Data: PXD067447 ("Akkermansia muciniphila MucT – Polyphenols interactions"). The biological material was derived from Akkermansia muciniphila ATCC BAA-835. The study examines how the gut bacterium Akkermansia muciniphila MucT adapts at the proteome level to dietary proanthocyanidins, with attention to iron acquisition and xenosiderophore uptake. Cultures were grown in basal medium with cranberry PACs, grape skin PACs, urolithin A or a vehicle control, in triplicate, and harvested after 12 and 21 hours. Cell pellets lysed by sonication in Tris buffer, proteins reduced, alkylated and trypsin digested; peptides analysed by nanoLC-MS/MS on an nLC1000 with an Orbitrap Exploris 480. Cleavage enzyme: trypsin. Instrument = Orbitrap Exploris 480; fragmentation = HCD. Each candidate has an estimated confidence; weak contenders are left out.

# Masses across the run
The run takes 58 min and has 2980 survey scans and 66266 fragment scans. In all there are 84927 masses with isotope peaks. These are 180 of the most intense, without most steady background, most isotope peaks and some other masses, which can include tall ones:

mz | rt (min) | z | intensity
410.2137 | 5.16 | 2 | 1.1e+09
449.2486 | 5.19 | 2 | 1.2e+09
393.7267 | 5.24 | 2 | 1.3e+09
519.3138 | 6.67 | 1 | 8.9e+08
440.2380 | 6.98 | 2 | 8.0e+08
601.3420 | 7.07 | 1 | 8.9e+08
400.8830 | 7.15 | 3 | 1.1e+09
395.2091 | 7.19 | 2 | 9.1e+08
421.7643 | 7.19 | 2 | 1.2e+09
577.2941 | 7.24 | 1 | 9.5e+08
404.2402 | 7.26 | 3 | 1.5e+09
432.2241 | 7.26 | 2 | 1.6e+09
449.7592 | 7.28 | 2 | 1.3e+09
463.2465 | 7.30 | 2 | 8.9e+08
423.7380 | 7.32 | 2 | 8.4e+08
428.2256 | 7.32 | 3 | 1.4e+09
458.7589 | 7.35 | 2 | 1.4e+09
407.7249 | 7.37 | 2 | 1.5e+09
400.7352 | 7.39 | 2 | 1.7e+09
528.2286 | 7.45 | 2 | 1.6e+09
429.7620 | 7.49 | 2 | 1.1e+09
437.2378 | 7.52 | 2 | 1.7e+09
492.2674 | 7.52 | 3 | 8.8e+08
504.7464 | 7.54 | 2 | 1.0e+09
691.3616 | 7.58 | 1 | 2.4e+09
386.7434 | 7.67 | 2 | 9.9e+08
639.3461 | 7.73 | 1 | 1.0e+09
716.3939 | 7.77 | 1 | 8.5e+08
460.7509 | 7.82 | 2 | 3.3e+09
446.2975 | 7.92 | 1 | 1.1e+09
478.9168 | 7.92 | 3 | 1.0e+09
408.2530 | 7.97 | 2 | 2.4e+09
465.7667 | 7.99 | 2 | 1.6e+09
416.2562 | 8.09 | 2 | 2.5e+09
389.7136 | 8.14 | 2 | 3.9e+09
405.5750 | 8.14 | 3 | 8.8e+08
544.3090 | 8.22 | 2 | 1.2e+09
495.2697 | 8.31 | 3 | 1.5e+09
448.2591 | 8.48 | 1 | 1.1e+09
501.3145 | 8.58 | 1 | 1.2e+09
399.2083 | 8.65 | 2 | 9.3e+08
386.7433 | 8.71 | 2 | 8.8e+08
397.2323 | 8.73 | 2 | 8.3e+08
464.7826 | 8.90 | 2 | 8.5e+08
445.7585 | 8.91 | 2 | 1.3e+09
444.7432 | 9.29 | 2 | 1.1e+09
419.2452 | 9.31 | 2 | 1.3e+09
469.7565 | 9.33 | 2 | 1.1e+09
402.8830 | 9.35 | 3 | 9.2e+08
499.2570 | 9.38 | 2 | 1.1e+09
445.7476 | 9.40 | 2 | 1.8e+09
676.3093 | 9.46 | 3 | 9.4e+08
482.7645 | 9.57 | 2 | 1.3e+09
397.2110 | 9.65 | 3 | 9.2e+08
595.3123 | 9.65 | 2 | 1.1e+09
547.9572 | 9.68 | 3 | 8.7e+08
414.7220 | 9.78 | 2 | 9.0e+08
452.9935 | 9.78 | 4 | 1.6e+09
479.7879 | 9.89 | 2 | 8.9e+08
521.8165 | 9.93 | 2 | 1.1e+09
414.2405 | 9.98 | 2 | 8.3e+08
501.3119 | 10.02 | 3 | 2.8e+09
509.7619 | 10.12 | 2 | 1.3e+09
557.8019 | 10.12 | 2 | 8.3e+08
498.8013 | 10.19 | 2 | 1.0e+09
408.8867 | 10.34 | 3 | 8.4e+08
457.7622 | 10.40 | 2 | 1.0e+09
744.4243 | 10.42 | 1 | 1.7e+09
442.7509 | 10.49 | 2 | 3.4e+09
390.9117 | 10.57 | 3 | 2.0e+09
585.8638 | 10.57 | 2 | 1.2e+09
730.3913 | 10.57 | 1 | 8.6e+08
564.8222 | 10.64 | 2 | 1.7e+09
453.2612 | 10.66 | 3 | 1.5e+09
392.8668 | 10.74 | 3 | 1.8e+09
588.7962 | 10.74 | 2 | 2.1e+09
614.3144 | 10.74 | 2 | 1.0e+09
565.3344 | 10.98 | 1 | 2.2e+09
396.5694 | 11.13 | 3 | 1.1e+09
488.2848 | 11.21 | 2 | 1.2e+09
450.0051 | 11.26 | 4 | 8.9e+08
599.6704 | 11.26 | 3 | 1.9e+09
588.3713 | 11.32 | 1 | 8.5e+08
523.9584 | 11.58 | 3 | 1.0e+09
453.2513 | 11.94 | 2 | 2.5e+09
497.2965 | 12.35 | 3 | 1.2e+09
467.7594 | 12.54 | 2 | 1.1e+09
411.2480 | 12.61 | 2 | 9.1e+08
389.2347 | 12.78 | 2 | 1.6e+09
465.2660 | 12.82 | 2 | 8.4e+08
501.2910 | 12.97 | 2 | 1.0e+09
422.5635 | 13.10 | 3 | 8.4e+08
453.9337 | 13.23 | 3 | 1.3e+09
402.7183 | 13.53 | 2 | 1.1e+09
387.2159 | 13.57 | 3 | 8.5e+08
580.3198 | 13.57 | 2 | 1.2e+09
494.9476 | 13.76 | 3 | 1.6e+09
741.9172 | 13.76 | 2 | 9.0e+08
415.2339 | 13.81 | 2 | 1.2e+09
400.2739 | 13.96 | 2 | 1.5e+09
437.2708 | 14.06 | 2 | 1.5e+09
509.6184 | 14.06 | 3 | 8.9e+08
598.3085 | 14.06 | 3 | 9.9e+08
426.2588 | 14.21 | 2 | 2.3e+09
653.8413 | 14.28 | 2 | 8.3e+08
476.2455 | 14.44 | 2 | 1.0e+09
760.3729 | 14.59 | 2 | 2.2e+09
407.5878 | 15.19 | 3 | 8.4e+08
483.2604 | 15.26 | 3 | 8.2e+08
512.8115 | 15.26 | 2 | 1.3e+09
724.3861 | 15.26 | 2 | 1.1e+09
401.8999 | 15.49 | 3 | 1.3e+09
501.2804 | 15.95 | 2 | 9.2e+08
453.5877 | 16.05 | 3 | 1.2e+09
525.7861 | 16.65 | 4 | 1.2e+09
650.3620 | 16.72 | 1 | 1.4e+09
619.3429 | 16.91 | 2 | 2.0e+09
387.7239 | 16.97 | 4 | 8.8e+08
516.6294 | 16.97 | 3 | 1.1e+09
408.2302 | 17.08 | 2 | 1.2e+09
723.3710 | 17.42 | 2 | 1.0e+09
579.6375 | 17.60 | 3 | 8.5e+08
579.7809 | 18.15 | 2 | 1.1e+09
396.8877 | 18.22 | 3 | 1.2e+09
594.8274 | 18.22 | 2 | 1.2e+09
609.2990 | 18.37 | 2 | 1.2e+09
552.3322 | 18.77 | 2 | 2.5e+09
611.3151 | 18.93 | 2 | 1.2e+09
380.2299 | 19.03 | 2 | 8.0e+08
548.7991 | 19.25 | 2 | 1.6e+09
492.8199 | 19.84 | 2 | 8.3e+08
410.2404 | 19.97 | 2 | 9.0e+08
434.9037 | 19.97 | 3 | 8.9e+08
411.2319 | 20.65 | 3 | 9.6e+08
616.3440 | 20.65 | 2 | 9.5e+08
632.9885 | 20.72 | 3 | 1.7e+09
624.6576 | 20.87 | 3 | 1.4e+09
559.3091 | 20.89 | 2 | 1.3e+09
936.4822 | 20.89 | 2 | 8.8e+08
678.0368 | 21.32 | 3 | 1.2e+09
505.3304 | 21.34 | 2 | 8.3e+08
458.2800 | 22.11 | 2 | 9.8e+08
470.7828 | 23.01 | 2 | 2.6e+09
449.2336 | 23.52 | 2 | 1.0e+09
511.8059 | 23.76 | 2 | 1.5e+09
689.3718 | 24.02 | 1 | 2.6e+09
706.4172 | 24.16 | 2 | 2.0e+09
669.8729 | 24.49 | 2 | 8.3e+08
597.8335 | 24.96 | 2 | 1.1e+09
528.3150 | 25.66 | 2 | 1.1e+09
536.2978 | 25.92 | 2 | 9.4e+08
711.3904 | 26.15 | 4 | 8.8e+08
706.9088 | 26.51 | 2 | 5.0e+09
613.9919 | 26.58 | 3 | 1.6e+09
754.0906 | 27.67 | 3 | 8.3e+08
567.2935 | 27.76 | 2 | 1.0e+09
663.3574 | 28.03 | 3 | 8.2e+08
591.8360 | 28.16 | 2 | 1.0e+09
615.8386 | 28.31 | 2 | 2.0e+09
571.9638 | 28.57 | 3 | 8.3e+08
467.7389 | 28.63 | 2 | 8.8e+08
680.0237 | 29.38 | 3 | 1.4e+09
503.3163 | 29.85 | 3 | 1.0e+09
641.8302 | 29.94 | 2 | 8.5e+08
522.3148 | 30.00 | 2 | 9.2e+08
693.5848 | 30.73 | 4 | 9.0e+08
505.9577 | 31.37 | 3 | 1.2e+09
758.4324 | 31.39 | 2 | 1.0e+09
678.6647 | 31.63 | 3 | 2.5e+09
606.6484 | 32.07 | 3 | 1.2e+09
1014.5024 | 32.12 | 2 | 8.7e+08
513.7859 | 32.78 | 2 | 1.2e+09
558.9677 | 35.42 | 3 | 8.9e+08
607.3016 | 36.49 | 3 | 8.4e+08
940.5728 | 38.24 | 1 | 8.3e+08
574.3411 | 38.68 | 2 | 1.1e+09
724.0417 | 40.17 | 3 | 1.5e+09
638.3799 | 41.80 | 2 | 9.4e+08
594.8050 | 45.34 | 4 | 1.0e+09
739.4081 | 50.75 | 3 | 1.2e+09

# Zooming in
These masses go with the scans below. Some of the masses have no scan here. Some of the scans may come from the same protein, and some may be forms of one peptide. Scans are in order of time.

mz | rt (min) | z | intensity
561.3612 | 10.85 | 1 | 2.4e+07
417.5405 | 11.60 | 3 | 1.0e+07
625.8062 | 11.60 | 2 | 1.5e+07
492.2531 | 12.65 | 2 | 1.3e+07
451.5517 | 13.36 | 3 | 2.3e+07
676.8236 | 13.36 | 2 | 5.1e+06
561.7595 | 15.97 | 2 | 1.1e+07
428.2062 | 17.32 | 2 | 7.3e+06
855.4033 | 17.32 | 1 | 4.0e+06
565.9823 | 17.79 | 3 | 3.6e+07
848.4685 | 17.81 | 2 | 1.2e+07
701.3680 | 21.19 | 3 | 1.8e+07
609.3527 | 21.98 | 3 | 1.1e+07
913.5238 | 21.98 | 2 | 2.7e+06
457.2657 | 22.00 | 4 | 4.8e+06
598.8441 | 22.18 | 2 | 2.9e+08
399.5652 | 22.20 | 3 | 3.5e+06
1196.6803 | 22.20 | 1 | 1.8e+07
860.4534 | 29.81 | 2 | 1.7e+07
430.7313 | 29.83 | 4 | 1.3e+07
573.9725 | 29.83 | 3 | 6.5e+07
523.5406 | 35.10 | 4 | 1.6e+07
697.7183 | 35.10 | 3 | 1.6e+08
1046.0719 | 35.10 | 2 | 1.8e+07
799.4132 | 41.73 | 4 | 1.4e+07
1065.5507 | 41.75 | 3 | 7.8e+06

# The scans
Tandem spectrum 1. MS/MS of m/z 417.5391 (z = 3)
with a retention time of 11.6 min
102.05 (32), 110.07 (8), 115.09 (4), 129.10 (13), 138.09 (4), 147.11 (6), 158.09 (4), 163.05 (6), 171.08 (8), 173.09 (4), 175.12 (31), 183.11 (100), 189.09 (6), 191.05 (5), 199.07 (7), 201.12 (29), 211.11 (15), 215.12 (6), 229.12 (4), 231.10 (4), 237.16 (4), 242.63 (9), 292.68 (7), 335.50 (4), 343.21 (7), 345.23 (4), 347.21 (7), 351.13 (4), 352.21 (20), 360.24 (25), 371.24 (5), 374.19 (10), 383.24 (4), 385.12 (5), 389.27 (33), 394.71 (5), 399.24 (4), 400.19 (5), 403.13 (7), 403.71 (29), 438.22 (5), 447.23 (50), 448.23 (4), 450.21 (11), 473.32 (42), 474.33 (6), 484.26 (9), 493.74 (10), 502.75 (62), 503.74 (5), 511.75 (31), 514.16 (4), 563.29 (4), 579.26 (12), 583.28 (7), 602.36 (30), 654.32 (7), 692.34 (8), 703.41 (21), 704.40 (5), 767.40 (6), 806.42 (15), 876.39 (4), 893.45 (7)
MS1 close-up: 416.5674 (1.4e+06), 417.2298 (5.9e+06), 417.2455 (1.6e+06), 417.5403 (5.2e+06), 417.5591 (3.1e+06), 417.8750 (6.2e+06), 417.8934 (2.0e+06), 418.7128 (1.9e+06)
Assigned peaks: 147.11 [y1], 360.24 [y3], 473.32 [y4], 237.16 [y4++], 602.36 [y5], 703.41 [y6], 352.21 [y6++], 806.42 [y7], 403.71 [y7++], 893.45 [y8], 447.23 [y8++], 511.75 [y9++], 229.12 [b2], 129.10 [y1-H2O], 343.21 [y3-NH3], 292.68 [y5-H2O++], 394.71 [y7-H2O++], 438.22 [y8-H2O++], 502.75 [y9-H2O++], 211.11 [b2-H2O], 102.05 [a1], 201.12 [a2], 163.05 [int(SC-CO)], 191.05 [int(SC)], 231.10 [int(TE)]
Top hit: EVESCTELGRK (confidence 99%)
From: Adenylate kinase (adk, B2UQN1)

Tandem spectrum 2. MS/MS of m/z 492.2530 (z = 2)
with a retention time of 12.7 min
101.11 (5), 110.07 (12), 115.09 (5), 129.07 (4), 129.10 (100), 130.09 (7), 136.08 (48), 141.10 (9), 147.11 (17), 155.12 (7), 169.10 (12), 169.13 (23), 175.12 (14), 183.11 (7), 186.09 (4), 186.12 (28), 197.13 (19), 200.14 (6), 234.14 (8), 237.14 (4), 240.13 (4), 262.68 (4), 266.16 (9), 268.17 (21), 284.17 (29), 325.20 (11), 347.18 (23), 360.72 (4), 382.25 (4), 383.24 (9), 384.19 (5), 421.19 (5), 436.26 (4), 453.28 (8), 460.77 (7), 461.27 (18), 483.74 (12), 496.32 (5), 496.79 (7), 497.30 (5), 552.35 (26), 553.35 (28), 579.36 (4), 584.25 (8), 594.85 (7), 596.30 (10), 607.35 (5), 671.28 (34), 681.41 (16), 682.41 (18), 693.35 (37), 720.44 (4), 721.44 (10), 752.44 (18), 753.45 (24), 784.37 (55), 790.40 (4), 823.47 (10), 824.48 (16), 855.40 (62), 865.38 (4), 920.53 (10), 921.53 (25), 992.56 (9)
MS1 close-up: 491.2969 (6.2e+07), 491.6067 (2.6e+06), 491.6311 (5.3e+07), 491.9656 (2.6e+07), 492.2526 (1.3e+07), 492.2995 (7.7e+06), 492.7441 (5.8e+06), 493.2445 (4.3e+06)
Assigned peaks: 175.12 [y1], 421.19 [y3], 584.25 [y4], 671.28 [y5], 784.37 [y6], 855.40 [y7], 200.14 [b2], 183.11 [b2-NH3], 382.25 [b4-H2O], 101.11 [a1], 483.74 [prec-NH3++], 136.08 [Y immonium]
Top hit: KALSYMDR (confidence 99%)
From: Adenylate kinase (adk, B2UQN1)
Likely also present: VGKPVAPAAGQLVHK, charge 3, m/z 491.30; its peaks: 147.11 [y1], 284.17 [y2], 383.24 [y3], 496.32 [y4], 552.35 [b6], 681.41 [y6], 720.44 [b8], 752.44 [y7], 823.47 [y8], 920.53 [y9]

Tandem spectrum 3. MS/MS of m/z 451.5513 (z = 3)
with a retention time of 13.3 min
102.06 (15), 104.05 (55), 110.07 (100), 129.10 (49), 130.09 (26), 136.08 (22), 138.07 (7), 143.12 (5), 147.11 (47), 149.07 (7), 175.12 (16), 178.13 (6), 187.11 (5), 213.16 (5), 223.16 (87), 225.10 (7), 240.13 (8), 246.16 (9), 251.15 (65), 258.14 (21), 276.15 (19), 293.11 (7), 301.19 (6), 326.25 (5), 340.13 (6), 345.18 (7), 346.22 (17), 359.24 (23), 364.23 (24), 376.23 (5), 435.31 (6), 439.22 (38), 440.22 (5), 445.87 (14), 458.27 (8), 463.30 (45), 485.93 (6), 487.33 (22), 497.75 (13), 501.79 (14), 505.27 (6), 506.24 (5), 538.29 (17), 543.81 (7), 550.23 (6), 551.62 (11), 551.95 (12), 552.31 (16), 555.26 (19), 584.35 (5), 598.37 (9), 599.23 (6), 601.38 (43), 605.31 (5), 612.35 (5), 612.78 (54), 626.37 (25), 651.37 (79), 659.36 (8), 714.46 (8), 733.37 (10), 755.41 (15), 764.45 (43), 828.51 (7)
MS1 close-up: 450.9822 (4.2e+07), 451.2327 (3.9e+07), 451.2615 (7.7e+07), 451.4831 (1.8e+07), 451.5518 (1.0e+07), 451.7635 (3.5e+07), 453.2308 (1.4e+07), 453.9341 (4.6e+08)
Assigned peaks: 175.12 [y1], 497.75 [y8++], 555.26 [y9++], 612.78 [y10++], 445.87 [prec-NH3+++], 102.06 [E immonium], 104.05 [M immonium]
Top hit: KDDNMEAFARR (confidence 90%)
From: Adenylate kinase (adk, B2UQN1)
Likely also present: HILVYEK, charge 2, m/z 451.26; its peaks: 147.11 [y1], 251.15 [b2], 276.15 [y2], 364.23 [b3], 439.22 [y3], 463.30 [b4], 538.29 [y4], 626.37 [b5], 651.37 [y5], 755.41 [b6], 764.45 [y6]

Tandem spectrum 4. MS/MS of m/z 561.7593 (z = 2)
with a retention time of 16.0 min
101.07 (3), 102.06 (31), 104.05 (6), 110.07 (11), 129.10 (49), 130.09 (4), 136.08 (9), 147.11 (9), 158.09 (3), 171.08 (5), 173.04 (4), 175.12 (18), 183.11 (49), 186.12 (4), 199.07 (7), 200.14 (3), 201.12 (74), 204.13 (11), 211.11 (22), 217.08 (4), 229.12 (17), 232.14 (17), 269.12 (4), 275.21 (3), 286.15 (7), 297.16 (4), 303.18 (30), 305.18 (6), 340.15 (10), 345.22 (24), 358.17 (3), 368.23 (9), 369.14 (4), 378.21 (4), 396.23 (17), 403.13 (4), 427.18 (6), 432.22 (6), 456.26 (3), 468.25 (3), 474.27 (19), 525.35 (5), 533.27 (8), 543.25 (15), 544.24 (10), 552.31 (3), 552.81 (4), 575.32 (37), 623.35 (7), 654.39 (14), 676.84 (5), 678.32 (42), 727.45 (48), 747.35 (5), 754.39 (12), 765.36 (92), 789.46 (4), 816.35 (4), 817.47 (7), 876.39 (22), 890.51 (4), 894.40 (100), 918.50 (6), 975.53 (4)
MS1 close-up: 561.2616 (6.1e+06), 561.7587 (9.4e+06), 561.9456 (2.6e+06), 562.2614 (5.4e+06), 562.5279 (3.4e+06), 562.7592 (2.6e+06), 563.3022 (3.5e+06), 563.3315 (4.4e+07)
Relative to scan 1, this peptide measures about 128.09 Da lighter. Shared peaks include scan 1's b2. Moved by the same mass: scan 1's y3 to 232.14 (y2 here), y4 to 345.22 (y3 here), y5 to 474.27 (y4 here), y6 to 575.32 (y5 here), y7 to 678.32 (y6 here).
Assigned peaks: 175.12 [y1], 232.14 [y2], 345.22 [y3], 474.27 [y4], 575.32 [y5], 678.32 [y6], 765.36 [y7], 894.40 [y8], 229.12 [b2], 158.09 [y1-NH3], 456.26 [y4-H2O], 747.35 [y7-H2O], 876.39 [y8-H2O], 211.11 [b2-H2O], 340.15 [b3-H2O], 427.18 [b4-H2O], 102.06 [a1], 201.12 [a2], 199.07 [int(ES-H2O)], 217.08 [int(ES)]
Top hit: EVESCTELGR (confidence 99%)
From: Adenylate kinase (adk, B2UQN1)
Likely also present: RLAAIEYTGK, charge 2, m/z 561.32; its peaks: 147.11 [y1], 204.13 [y2], 305.18 [y3], 468.25 [y4], 525.35 [b5], 654.39 [b6], 918.50 [b8], 975.53 [b9]

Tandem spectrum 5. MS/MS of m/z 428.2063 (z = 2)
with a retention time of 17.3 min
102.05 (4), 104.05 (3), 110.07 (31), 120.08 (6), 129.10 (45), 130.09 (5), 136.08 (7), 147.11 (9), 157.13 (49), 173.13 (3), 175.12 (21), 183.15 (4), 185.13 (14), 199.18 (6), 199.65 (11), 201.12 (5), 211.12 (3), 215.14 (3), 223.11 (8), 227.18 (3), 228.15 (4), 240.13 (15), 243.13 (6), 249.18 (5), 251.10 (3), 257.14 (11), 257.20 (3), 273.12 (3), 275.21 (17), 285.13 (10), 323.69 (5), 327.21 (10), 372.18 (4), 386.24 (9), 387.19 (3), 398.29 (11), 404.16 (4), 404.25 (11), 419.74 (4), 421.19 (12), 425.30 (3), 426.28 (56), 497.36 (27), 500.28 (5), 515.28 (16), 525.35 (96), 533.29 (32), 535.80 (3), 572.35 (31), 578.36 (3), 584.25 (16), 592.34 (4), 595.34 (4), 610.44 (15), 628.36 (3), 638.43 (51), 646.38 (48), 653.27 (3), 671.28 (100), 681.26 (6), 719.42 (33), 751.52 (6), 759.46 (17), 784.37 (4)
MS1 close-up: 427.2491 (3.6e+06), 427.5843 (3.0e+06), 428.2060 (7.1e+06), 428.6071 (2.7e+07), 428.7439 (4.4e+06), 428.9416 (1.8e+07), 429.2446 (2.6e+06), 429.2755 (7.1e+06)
Against scan 2, the neutral mass is about 128.09 Da lighter. The peaks in common include that scan's y1, y3, y4, y5 and y6.
Assigned peaks: 175.12 [y1], 421.19 [y3], 584.25 [y4], 671.28 [y5], 784.37 [y6], 185.13 [b2], 273.12 [y2-NH3], 404.16 [y3-NH3], 653.27 [y5-H2O], 157.13 [a2], 104.05 [M immonium], 136.08 [Y immonium]
Top hit: ALSYMDR (confidence 99%)
From: Adenylate kinase (adk, B2UQN1)
Likely also present: ARVVVLLEEKK, charge 3, m/z 428.61; its peaks: 147.11 [y1], 228.15 [b2], 275.21 [y2], 327.21 [b3], 404.25 [y3], 426.28 [b4], 525.35 [b5], 533.29 [y4], 638.43 [b6], 646.38 [y5], 751.52 [b7], 759.46 [y6]

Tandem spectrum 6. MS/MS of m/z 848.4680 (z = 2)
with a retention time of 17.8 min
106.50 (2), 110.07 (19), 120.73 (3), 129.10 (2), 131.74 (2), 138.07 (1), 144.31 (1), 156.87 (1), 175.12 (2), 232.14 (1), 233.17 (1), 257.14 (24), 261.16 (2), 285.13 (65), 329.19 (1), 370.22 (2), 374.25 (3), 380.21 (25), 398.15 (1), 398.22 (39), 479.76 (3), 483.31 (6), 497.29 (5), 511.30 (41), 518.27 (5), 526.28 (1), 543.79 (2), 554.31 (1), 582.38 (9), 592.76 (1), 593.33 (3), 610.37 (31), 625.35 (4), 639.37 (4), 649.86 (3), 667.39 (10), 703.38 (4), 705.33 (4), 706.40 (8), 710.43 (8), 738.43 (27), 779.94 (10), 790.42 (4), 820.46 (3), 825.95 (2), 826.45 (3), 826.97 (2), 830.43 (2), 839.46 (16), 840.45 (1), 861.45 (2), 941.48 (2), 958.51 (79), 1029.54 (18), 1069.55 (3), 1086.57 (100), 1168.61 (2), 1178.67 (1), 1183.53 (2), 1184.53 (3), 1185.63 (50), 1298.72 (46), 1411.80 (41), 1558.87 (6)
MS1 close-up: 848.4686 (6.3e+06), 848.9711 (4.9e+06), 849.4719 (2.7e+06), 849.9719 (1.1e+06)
Assigned peaks: 175.12 [y1], 232.14 [y2], 518.27 [y5], 703.38 [y7], 790.42 [y8], 861.45 [y9], 958.51 [y10], 479.76 [y10++], 1029.54 [y11], 1086.57 [y12], 543.79 [y12++], 1185.63 [y13], 1298.72 [y14], 649.86 [y14++], 1411.80 [y15], 706.40 [y15++], 1558.87 [y16], 779.94 [y16++], 285.13 [b2], 398.22 [b3], 511.30 [b4], 610.37 [b5], 667.39 [b6], 738.43 [b7], 497.29 [b10++], 1178.67 [b12], 941.48 [y10-NH3], 1069.55 [y12-NH3], 1168.61 [y13-NH3], 380.21 [b3-H2O], 257.14 [a2], 370.22 [a3], 483.31 [a4], 582.38 [a5], 710.43 [a7], 839.46 [prec-H2O++], 233.17 [int(FI-CO)], 261.16 [int(FI)], 374.25 [int(FIL)], 110.07 [H immonium]
Top hit: HFILVGAPASGKGTQGR (confidence 99%)
From: Adenylate kinase (adk, B2UQN1)

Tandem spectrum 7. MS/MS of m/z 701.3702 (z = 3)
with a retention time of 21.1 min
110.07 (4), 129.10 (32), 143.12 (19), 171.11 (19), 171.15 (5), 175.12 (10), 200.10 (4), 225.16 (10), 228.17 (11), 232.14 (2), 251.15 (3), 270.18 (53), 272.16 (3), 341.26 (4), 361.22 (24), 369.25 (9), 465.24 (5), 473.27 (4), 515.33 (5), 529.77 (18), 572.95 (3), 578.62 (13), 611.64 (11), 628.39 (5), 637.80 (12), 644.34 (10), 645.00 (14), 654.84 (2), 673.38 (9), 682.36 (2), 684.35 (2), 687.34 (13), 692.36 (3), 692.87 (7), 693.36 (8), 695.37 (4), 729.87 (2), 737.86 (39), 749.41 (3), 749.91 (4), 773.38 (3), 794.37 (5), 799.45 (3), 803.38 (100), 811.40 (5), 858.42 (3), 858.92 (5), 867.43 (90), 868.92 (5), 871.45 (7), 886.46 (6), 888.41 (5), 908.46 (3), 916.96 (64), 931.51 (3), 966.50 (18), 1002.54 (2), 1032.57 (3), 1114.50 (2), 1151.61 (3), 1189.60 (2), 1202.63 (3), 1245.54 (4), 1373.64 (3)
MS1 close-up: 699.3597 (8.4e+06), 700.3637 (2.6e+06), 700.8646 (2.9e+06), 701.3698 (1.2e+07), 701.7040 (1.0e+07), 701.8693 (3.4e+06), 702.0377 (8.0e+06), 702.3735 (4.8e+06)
Assigned peaks: 175.12 [y1], 361.22 [y3], 644.34 [y6], 773.38 [y7], 465.24 [y8++], 529.77 [y9++], 637.80 [y11++], 687.34 [y12++], 737.86 [y13++], 803.38 [y14++], 867.43 [y15++], 916.96 [y16++], 611.64 [y16+++], 966.50 [y17++], 682.36 [y18+++], 171.11 [b2], 270.18 [b3], 369.25 [b4], 628.39 [b6], 871.45 [b16++], 794.37 [y14-H2O++], 858.42 [y15-H2O++], 858.92 [y15-NH3++], 143.12 [a2], 341.26 [a4], 695.37 [prec-H2O+++], 228.17 [int(VK)]
Top hit: GLVVKMTVSEEREPADVSR (confidence 99%)
From: Adenylate kinase (adk, B2UQN1)

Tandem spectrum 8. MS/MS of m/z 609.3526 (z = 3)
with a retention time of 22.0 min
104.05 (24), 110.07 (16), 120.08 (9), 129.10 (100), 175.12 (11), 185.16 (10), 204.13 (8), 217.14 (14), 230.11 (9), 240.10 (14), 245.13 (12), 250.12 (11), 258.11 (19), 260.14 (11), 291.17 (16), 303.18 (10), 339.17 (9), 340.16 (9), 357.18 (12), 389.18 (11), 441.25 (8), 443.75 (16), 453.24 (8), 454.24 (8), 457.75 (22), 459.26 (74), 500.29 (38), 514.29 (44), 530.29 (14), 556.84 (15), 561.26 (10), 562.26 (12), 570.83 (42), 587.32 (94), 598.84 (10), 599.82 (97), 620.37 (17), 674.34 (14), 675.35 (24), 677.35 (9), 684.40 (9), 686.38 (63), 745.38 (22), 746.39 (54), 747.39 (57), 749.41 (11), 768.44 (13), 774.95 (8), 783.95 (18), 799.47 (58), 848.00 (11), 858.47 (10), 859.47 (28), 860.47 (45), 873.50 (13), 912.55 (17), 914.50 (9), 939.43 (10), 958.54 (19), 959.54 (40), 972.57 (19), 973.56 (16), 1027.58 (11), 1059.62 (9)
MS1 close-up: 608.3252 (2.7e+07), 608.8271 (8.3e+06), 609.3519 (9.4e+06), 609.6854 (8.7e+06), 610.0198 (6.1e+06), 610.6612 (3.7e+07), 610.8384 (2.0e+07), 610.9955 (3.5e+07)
Assigned peaks: 204.13 [y2], 291.17 [y3], 459.26 [y5], 530.29 [y6], 587.32 [y7], 686.38 [y8], 799.47 [y9], 912.55 [y10], 1059.62 [y11], 598.84 [y12++], 783.95 [y15++], 848.00 [y16++], 260.14 [b2], 389.18 [b3], 914.50 [b7], 457.75 [b7++], 1027.58 [b8], 514.29 [b8++], 570.83 [b9++], 620.37 [b10++], 684.40 [b12++], 768.44 [b14++], 129.10 [y1-H2O], 441.25 [y5-H2O], 774.95 [y15-H2O++], 749.41 [b6-H2O], 104.05 [M immonium], 110.07 [H immonium], 120.08 [F immonium]
Top hit: MKELKHFILVGAPASGK (confidence 99%)
From: Adenylate kinase (adk, B2UQN1)
Likely also present: QEVIALEQER, charge 2, m/z 607.82; its peaks: 175.12 [y1], 258.11 [b2], 357.18 [b3], 561.26 [y4], 674.34 [y5], 745.38 [y6], 858.47 [y7]

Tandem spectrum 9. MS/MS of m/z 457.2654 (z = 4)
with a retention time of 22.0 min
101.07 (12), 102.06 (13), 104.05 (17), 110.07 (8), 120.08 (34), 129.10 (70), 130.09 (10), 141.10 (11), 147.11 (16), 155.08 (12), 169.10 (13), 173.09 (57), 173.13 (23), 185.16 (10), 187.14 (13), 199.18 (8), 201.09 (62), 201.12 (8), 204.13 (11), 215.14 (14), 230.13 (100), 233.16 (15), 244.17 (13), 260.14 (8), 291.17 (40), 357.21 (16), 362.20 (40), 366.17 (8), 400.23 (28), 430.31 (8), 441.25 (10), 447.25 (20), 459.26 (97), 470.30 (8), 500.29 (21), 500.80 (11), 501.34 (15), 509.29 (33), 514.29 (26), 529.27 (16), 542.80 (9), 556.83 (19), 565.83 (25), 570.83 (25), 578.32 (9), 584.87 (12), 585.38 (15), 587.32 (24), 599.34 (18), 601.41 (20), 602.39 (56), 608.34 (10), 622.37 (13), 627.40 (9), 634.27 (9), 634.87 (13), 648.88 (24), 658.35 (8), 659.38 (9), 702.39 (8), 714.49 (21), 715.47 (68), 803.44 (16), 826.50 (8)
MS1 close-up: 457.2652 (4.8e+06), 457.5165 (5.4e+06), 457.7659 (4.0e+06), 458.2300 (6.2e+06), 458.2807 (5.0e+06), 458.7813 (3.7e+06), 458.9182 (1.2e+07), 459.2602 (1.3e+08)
The same neutral mass as scan 8, in a different charge state and at about the same time. Shared peaks include scan 8's b2, b8++, b9++, y2, y3, y5 and y7.
Assigned peaks: 147.11 [y1], 204.13 [y2], 291.17 [y3], 362.20 [y4], 459.26 [y5], 230.13 [y5++], 587.32 [y7], 260.14 [b2], 514.29 [b8++], 570.83 [b9++], 648.88 [b11++], 129.10 [y1-H2O], 130.09 [y1-NH3], 173.09 [y4-NH3++], 441.25 [y5-H2O], 803.44 [b15-NH3++], 141.10 [int(AP-CO)], 169.10 [int(AP)], 102.06 [E immonium], 104.05 [M immonium], 110.07 [H immonium], 120.08 [F immonium]
Top hit: MKELKHFILVGAPASGK (confidence 99%)
From: Adenylate kinase (adk, B2UQN1)

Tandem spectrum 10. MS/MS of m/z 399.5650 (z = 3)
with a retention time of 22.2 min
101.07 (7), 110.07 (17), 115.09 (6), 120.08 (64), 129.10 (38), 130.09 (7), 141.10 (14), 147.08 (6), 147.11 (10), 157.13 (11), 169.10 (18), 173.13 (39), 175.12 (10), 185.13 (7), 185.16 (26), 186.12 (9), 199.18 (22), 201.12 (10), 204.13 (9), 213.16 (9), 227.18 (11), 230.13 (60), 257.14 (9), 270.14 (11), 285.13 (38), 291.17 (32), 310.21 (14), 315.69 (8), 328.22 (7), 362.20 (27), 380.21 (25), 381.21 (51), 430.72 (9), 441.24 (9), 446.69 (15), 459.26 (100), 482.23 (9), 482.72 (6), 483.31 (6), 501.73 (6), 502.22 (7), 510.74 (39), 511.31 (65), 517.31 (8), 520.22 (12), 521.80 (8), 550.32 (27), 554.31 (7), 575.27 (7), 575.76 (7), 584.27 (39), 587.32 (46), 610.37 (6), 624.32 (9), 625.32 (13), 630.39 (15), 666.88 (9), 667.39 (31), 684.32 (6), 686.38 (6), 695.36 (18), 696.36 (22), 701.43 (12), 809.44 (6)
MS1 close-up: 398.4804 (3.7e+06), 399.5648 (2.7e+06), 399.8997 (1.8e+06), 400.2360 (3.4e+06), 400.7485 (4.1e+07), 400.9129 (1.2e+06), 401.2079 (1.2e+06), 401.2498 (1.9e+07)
Against scan 6, this peptide measures about 499.25 Da lighter. Shared peaks include scan 6's b2, b4, b5 and b6. Shifted by that mass, divided by the ion's charge: scan 6's y7 to 204.13 (y2 here), y8 to 291.17 (y3 here), y9 to 362.20 (y4 here), y10 to 459.26 (y5 here), y10++ to 230.13 (y5++ here).
Assigned peaks: 147.11 [y1], 204.13 [y2], 291.17 [y3], 362.20 [y4], 459.26 [y5], 230.13 [y5++], 587.32 [y7], 686.38 [y8], 285.13 [b2], 511.31 [b4], 610.37 [b5], 667.39 [b6], 129.10 [y1-H2O], 130.09 [y1-NH3], 186.12 [y2-H2O], 441.24 [y5-H2O], 521.80 [y11-NH3++], 380.21 [b3-H2O], 257.14 [a2], 483.31 [a4], 141.10 [int(AP-CO)], 169.10 [int(AP)], 185.16 [int(LV-CO)], 199.18 [int(IL-CO)], 213.16 [int(LV)], 227.18 [int(IL)], 110.07 [H immonium], 120.08 [F immonium]
Top hit: HFILVGAPASGK (confidence 99%)
From: Adenylate kinase (adk, B2UQN1)

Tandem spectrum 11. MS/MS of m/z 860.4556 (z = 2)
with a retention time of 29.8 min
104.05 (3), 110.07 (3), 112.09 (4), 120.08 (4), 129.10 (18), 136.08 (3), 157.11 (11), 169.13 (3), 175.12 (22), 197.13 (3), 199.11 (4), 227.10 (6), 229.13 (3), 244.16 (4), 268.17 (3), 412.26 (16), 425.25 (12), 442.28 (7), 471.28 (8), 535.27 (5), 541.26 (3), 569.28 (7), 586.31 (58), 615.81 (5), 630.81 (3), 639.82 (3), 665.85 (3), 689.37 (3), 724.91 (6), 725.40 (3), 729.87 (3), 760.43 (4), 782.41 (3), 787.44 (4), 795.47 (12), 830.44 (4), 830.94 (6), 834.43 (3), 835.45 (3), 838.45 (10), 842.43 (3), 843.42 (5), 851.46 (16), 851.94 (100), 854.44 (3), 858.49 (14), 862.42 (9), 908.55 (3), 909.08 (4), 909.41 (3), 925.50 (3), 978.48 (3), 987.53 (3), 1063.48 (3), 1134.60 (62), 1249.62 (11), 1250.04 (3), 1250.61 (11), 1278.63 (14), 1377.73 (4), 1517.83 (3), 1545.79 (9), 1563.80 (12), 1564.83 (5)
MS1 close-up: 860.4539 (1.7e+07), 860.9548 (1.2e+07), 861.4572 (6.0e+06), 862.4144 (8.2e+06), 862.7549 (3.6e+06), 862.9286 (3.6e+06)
Assigned peaks: 175.12 [y1], 442.28 [y4], 787.44 [y7], 858.49 [y8], 987.53 [y9], 1134.60 [y10], 1249.62 [y11], 1377.73 [y12], 689.37 [y12++], 1563.80 [y13], 782.41 [y13++], 471.28 [b3], 586.31 [b4], 862.42 [b6], 1278.63 [b10], 639.82 [b10++], 1545.79 [b13], 157.11 [y1-H2O], 229.13 [y2-NH3], 425.25 [y4-NH3], 569.28 [b4-NH3], 630.81 [b10-H2O++], 834.43 [a6], 851.46 [prec-H2O++], 851.94 [prec-NH3++], 169.13 [int(PV-CO)], 197.13 [int(PV)], 268.17 [int(PVA)], 104.05 [M immonium], 112.09 [R-NH3 immonium], 120.08 [F immonium], 1250.61 [y11 isotope]
Top hit: RWKDFEAMTLPVAR (confidence 99%)
From: Adenylate kinase (adk, B2UQN1)

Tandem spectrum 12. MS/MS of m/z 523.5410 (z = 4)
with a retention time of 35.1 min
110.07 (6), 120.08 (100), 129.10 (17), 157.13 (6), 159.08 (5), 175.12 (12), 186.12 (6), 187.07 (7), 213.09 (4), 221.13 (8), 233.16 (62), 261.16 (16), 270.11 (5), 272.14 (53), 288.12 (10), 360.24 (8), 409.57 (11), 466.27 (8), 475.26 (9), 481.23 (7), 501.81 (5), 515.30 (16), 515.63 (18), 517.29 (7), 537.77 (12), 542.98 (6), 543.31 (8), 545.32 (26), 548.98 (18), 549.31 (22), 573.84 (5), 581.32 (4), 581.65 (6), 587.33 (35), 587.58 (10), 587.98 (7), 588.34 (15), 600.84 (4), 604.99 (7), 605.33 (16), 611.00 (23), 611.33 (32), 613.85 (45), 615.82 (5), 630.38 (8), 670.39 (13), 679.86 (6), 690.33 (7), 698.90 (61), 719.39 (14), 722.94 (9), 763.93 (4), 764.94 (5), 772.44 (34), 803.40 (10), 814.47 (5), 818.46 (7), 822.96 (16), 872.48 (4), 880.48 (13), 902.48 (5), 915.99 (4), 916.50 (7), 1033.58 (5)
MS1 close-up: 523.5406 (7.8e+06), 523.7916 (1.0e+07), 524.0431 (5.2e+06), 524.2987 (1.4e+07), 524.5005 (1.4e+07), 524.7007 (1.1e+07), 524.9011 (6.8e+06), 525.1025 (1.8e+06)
Assigned peaks: 175.12 [y1], 501.81 [y9++], 545.32 [y10++], 613.85 [y11++], 409.57 [y11+++], 670.39 [y12++], 698.90 [y13++], 466.27 [y13+++], 772.44 [y14++], 515.30 [y14+++], 822.96 [y15++], 548.98 [y15+++], 880.48 [y16++], 915.99 [y17++], 611.00 [y17+++], 261.16 [b2], 605.33 [y11-NH3++], 763.93 [y14-NH3++], 233.16 [a2], 159.08 [int(TG)], 187.07 [int(AD)], 270.11 [int(ADT-H2O)], 288.12 [int(ADT)], 110.07 [H immonium], 120.08 [F immonium], 515.63 [y14+++ isotope], 549.31 [y15+++ isotope], 611.33 [y17+++ isotope], 916.50 [y17++ isotope]
Top hit: FLADTFGLHSLSTGSLLRR (confidence 99%)
From: Adenylate kinase (adk, B2UQN1)

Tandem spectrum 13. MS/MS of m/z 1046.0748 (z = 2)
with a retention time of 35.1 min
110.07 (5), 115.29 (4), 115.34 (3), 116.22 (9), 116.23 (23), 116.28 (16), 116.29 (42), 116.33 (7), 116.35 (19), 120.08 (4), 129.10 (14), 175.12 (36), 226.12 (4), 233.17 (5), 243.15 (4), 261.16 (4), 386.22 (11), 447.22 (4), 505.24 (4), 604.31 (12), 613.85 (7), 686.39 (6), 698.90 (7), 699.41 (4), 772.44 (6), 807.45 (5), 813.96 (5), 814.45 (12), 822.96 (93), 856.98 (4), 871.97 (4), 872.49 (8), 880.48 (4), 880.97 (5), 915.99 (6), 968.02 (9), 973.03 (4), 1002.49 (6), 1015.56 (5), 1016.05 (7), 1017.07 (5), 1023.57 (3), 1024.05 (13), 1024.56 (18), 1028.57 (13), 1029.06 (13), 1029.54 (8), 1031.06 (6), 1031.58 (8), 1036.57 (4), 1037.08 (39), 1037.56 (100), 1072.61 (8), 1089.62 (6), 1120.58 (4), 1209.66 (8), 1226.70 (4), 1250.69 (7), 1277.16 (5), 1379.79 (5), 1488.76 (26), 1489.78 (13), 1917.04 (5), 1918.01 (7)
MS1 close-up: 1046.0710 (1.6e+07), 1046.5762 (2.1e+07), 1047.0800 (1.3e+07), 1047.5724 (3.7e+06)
The same neutral mass as scan 12, in a different charge state and at about the same time. The peaks in common include that scan's b2, y1, y11++, y13++, y14++, y15++, y16++ and y17++.
Assigned peaks: 175.12 [y1], 1089.62 [y10], 1226.70 [y11], 613.85 [y11++], 698.90 [y13++], 772.44 [y14++], 822.96 [y15++], 880.48 [y16++], 915.99 [y17++], 261.16 [b2], 447.22 [b4], 1002.49 [b9], 880.97 [b17++], 1917.04 [b18], 872.49 [y8-NH3], 1072.61 [y10-NH3], 1209.66 [y11-NH3], 1379.79 [y13-NH3], 813.96 [y15-H2O++], 814.45 [y15-NH3++], 243.15 [b2-H2O], 871.97 [b17-H2O++], 233.17 [a2], 1037.08 [prec-H2O++], 1037.56 [prec-NH3++], 110.07 [H immonium], 120.08 [F immonium]
Top hit: FLADTFGLHSLSTGSLLRR (confidence 99%)
From: Adenylate kinase (adk, B2UQN1)
Likely also present: NKFDVPATVLTIEYDPNR, charge 2, m/z 1046.54; its peaks: 386.22 [y3], 505.24 [b4], 604.31 [b5], 1488.76 [y13]

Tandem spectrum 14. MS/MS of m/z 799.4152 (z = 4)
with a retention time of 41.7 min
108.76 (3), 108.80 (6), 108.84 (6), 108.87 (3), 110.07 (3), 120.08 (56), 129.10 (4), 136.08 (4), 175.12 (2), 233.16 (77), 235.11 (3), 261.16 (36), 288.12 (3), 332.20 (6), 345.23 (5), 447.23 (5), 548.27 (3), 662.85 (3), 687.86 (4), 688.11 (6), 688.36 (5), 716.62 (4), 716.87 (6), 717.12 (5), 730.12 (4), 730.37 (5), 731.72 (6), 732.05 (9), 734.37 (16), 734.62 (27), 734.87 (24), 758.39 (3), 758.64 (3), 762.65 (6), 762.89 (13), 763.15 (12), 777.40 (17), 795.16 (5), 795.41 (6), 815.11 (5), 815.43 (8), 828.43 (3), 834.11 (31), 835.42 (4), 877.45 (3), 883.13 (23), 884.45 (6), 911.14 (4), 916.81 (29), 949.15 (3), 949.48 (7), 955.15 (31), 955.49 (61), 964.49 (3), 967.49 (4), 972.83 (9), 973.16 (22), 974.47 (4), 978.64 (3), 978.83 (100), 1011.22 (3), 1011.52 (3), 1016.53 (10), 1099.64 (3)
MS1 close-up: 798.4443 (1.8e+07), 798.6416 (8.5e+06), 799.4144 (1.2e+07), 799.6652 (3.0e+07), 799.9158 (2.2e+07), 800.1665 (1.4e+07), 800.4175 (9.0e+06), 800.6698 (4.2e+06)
Against scan 13, the neutral mass is about 1103.50 Da heavier. Recurring here: scan 13's b2, b4 and y1.
Assigned peaks: 175.12 [y1], 345.23 [y3], 731.72 [y20+++], 777.40 [y21+++], 834.11 [y23+++], 883.13 [y24+++], 916.81 [y25+++], 955.15 [y26+++], 716.62 [y26++++], 978.83 [y27+++], 734.37 [y27++++], 1016.53 [y28+++], 762.65 [y28++++], 261.16 [b2], 332.20 [b3], 447.23 [b4], 548.27 [b5], 233.16 [a2], 795.16 [prec-NH3++++], 288.12 [int(ADT)], 110.07 [H immonium], 120.08 [F immonium], 716.87 [y26++++ isotope], 717.12 [y26++++ 2nd isotope], 732.05 [y20+++ isotope], 734.62 [y27++++ isotope], 734.87 [y27++++ 2nd isotope], 762.89 [y28++++ isotope], 763.15 [y28++++ 2nd isotope], 795.41 [prec-NH3++++ isotope], 955.49 [y26+++ isotope]
Top hit: FLADTFGLHSLSTGSLLRREVESCTELGR (confidence 90%)
From: Adenylate kinase (adk, B2UQN1)

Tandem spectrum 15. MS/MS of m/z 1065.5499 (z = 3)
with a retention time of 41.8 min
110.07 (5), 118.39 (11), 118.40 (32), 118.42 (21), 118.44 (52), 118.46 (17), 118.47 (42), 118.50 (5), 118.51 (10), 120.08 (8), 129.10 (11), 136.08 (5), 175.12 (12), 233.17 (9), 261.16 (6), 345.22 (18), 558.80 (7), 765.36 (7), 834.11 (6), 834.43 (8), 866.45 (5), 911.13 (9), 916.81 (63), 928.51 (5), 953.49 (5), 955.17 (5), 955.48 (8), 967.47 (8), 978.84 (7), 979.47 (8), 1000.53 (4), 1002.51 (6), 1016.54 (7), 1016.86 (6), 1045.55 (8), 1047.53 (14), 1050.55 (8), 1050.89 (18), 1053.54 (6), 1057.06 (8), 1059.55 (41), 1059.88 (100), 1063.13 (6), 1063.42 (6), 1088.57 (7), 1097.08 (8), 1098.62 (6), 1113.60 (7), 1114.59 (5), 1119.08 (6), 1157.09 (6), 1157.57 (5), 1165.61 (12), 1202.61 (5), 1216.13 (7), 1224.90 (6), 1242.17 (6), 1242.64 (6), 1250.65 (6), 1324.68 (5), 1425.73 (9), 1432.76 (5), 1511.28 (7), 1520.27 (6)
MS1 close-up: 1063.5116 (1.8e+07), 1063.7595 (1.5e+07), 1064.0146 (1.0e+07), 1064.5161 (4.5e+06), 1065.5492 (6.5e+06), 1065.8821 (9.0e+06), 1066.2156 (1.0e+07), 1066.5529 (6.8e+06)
Same neutral mass as scan 14, in a different charge state and at about the same time. Recurring here: that scan's b2, y1 and y3.
Assigned peaks: 175.12 [y1], 345.22 [y3], 765.36 [y7], 953.49 [y17++], 1053.54 [y19++], 1097.08 [y20++], 1165.61 [y21++], 1250.65 [y23++], 261.16 [b2], 1002.51 [b9], 1202.61 [b11], 1425.73 [b26++], 1088.57 [y20-NH3++], 1157.09 [y21-NH3++], 233.17 [a2], 1059.55 [prec-H2O+++], 1059.88 [prec-NH3+++], 110.07 [H immonium], 120.08 [F immonium]
Top hit: FLADTFGLHSLSTGSLLRREVESCTELGR (confidence 90%)
From: Adenylate kinase (adk, B2UQN1)

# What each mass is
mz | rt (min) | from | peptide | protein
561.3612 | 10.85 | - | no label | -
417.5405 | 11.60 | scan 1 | EVESCTELGRK | adk
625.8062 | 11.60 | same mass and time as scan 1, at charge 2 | EVESCTELGRK | adk
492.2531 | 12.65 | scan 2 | KALSYMDR | adk
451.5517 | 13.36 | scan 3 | KDDNMEAFARR | adk
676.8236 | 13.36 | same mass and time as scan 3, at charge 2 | KDDNMEAFARR | adk
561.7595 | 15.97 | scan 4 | EVESCTELGR | adk
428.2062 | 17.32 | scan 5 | ALSYMDR | adk
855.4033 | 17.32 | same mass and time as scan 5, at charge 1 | ALSYMDR | adk
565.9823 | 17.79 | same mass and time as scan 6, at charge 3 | HFILVGAPASGKGTQGR | adk
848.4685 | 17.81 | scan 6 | HFILVGAPASGKGTQGR | adk
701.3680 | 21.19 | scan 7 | GLVVKMTVSEEREPADVSR | adk
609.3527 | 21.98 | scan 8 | MKELKHFILVGAPASGK | adk
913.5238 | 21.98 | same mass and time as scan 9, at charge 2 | MKELKHFILVGAPASGK | adk
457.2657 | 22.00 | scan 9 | MKELKHFILVGAPASGK | adk
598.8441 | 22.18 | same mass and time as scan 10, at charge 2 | HFILVGAPASGK | adk
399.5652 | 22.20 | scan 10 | HFILVGAPASGK | adk
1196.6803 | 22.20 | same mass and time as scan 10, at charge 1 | HFILVGAPASGK | adk
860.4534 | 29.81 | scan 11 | RWKDFEAMTLPVAR | adk
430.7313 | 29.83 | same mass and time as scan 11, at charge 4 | RWKDFEAMTLPVAR | adk
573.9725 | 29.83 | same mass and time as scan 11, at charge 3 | RWKDFEAMTLPVAR | adk
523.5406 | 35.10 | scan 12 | FLADTFGLHSLSTGSLLRR | adk
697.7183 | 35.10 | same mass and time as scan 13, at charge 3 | FLADTFGLHSLSTGSLLRR | adk
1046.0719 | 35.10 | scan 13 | FLADTFGLHSLSTGSLLRR | adk
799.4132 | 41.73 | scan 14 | FLADTFGLHSLSTGSLLRREVESCTELGR | adk
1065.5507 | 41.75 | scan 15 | FLADTFGLHSLSTGSLLRREVESCTELGR | adk

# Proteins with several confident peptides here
- Scans 1, 2, 3, 4, 5, 6, 7, 8, 9, 10, 11, 12, 13, 14 and 15: 12 peptides of Adenylate kinase (adk, B2UQN1). These scans cover residues 1-59, 158-181 and 187-205 of its 216 residues.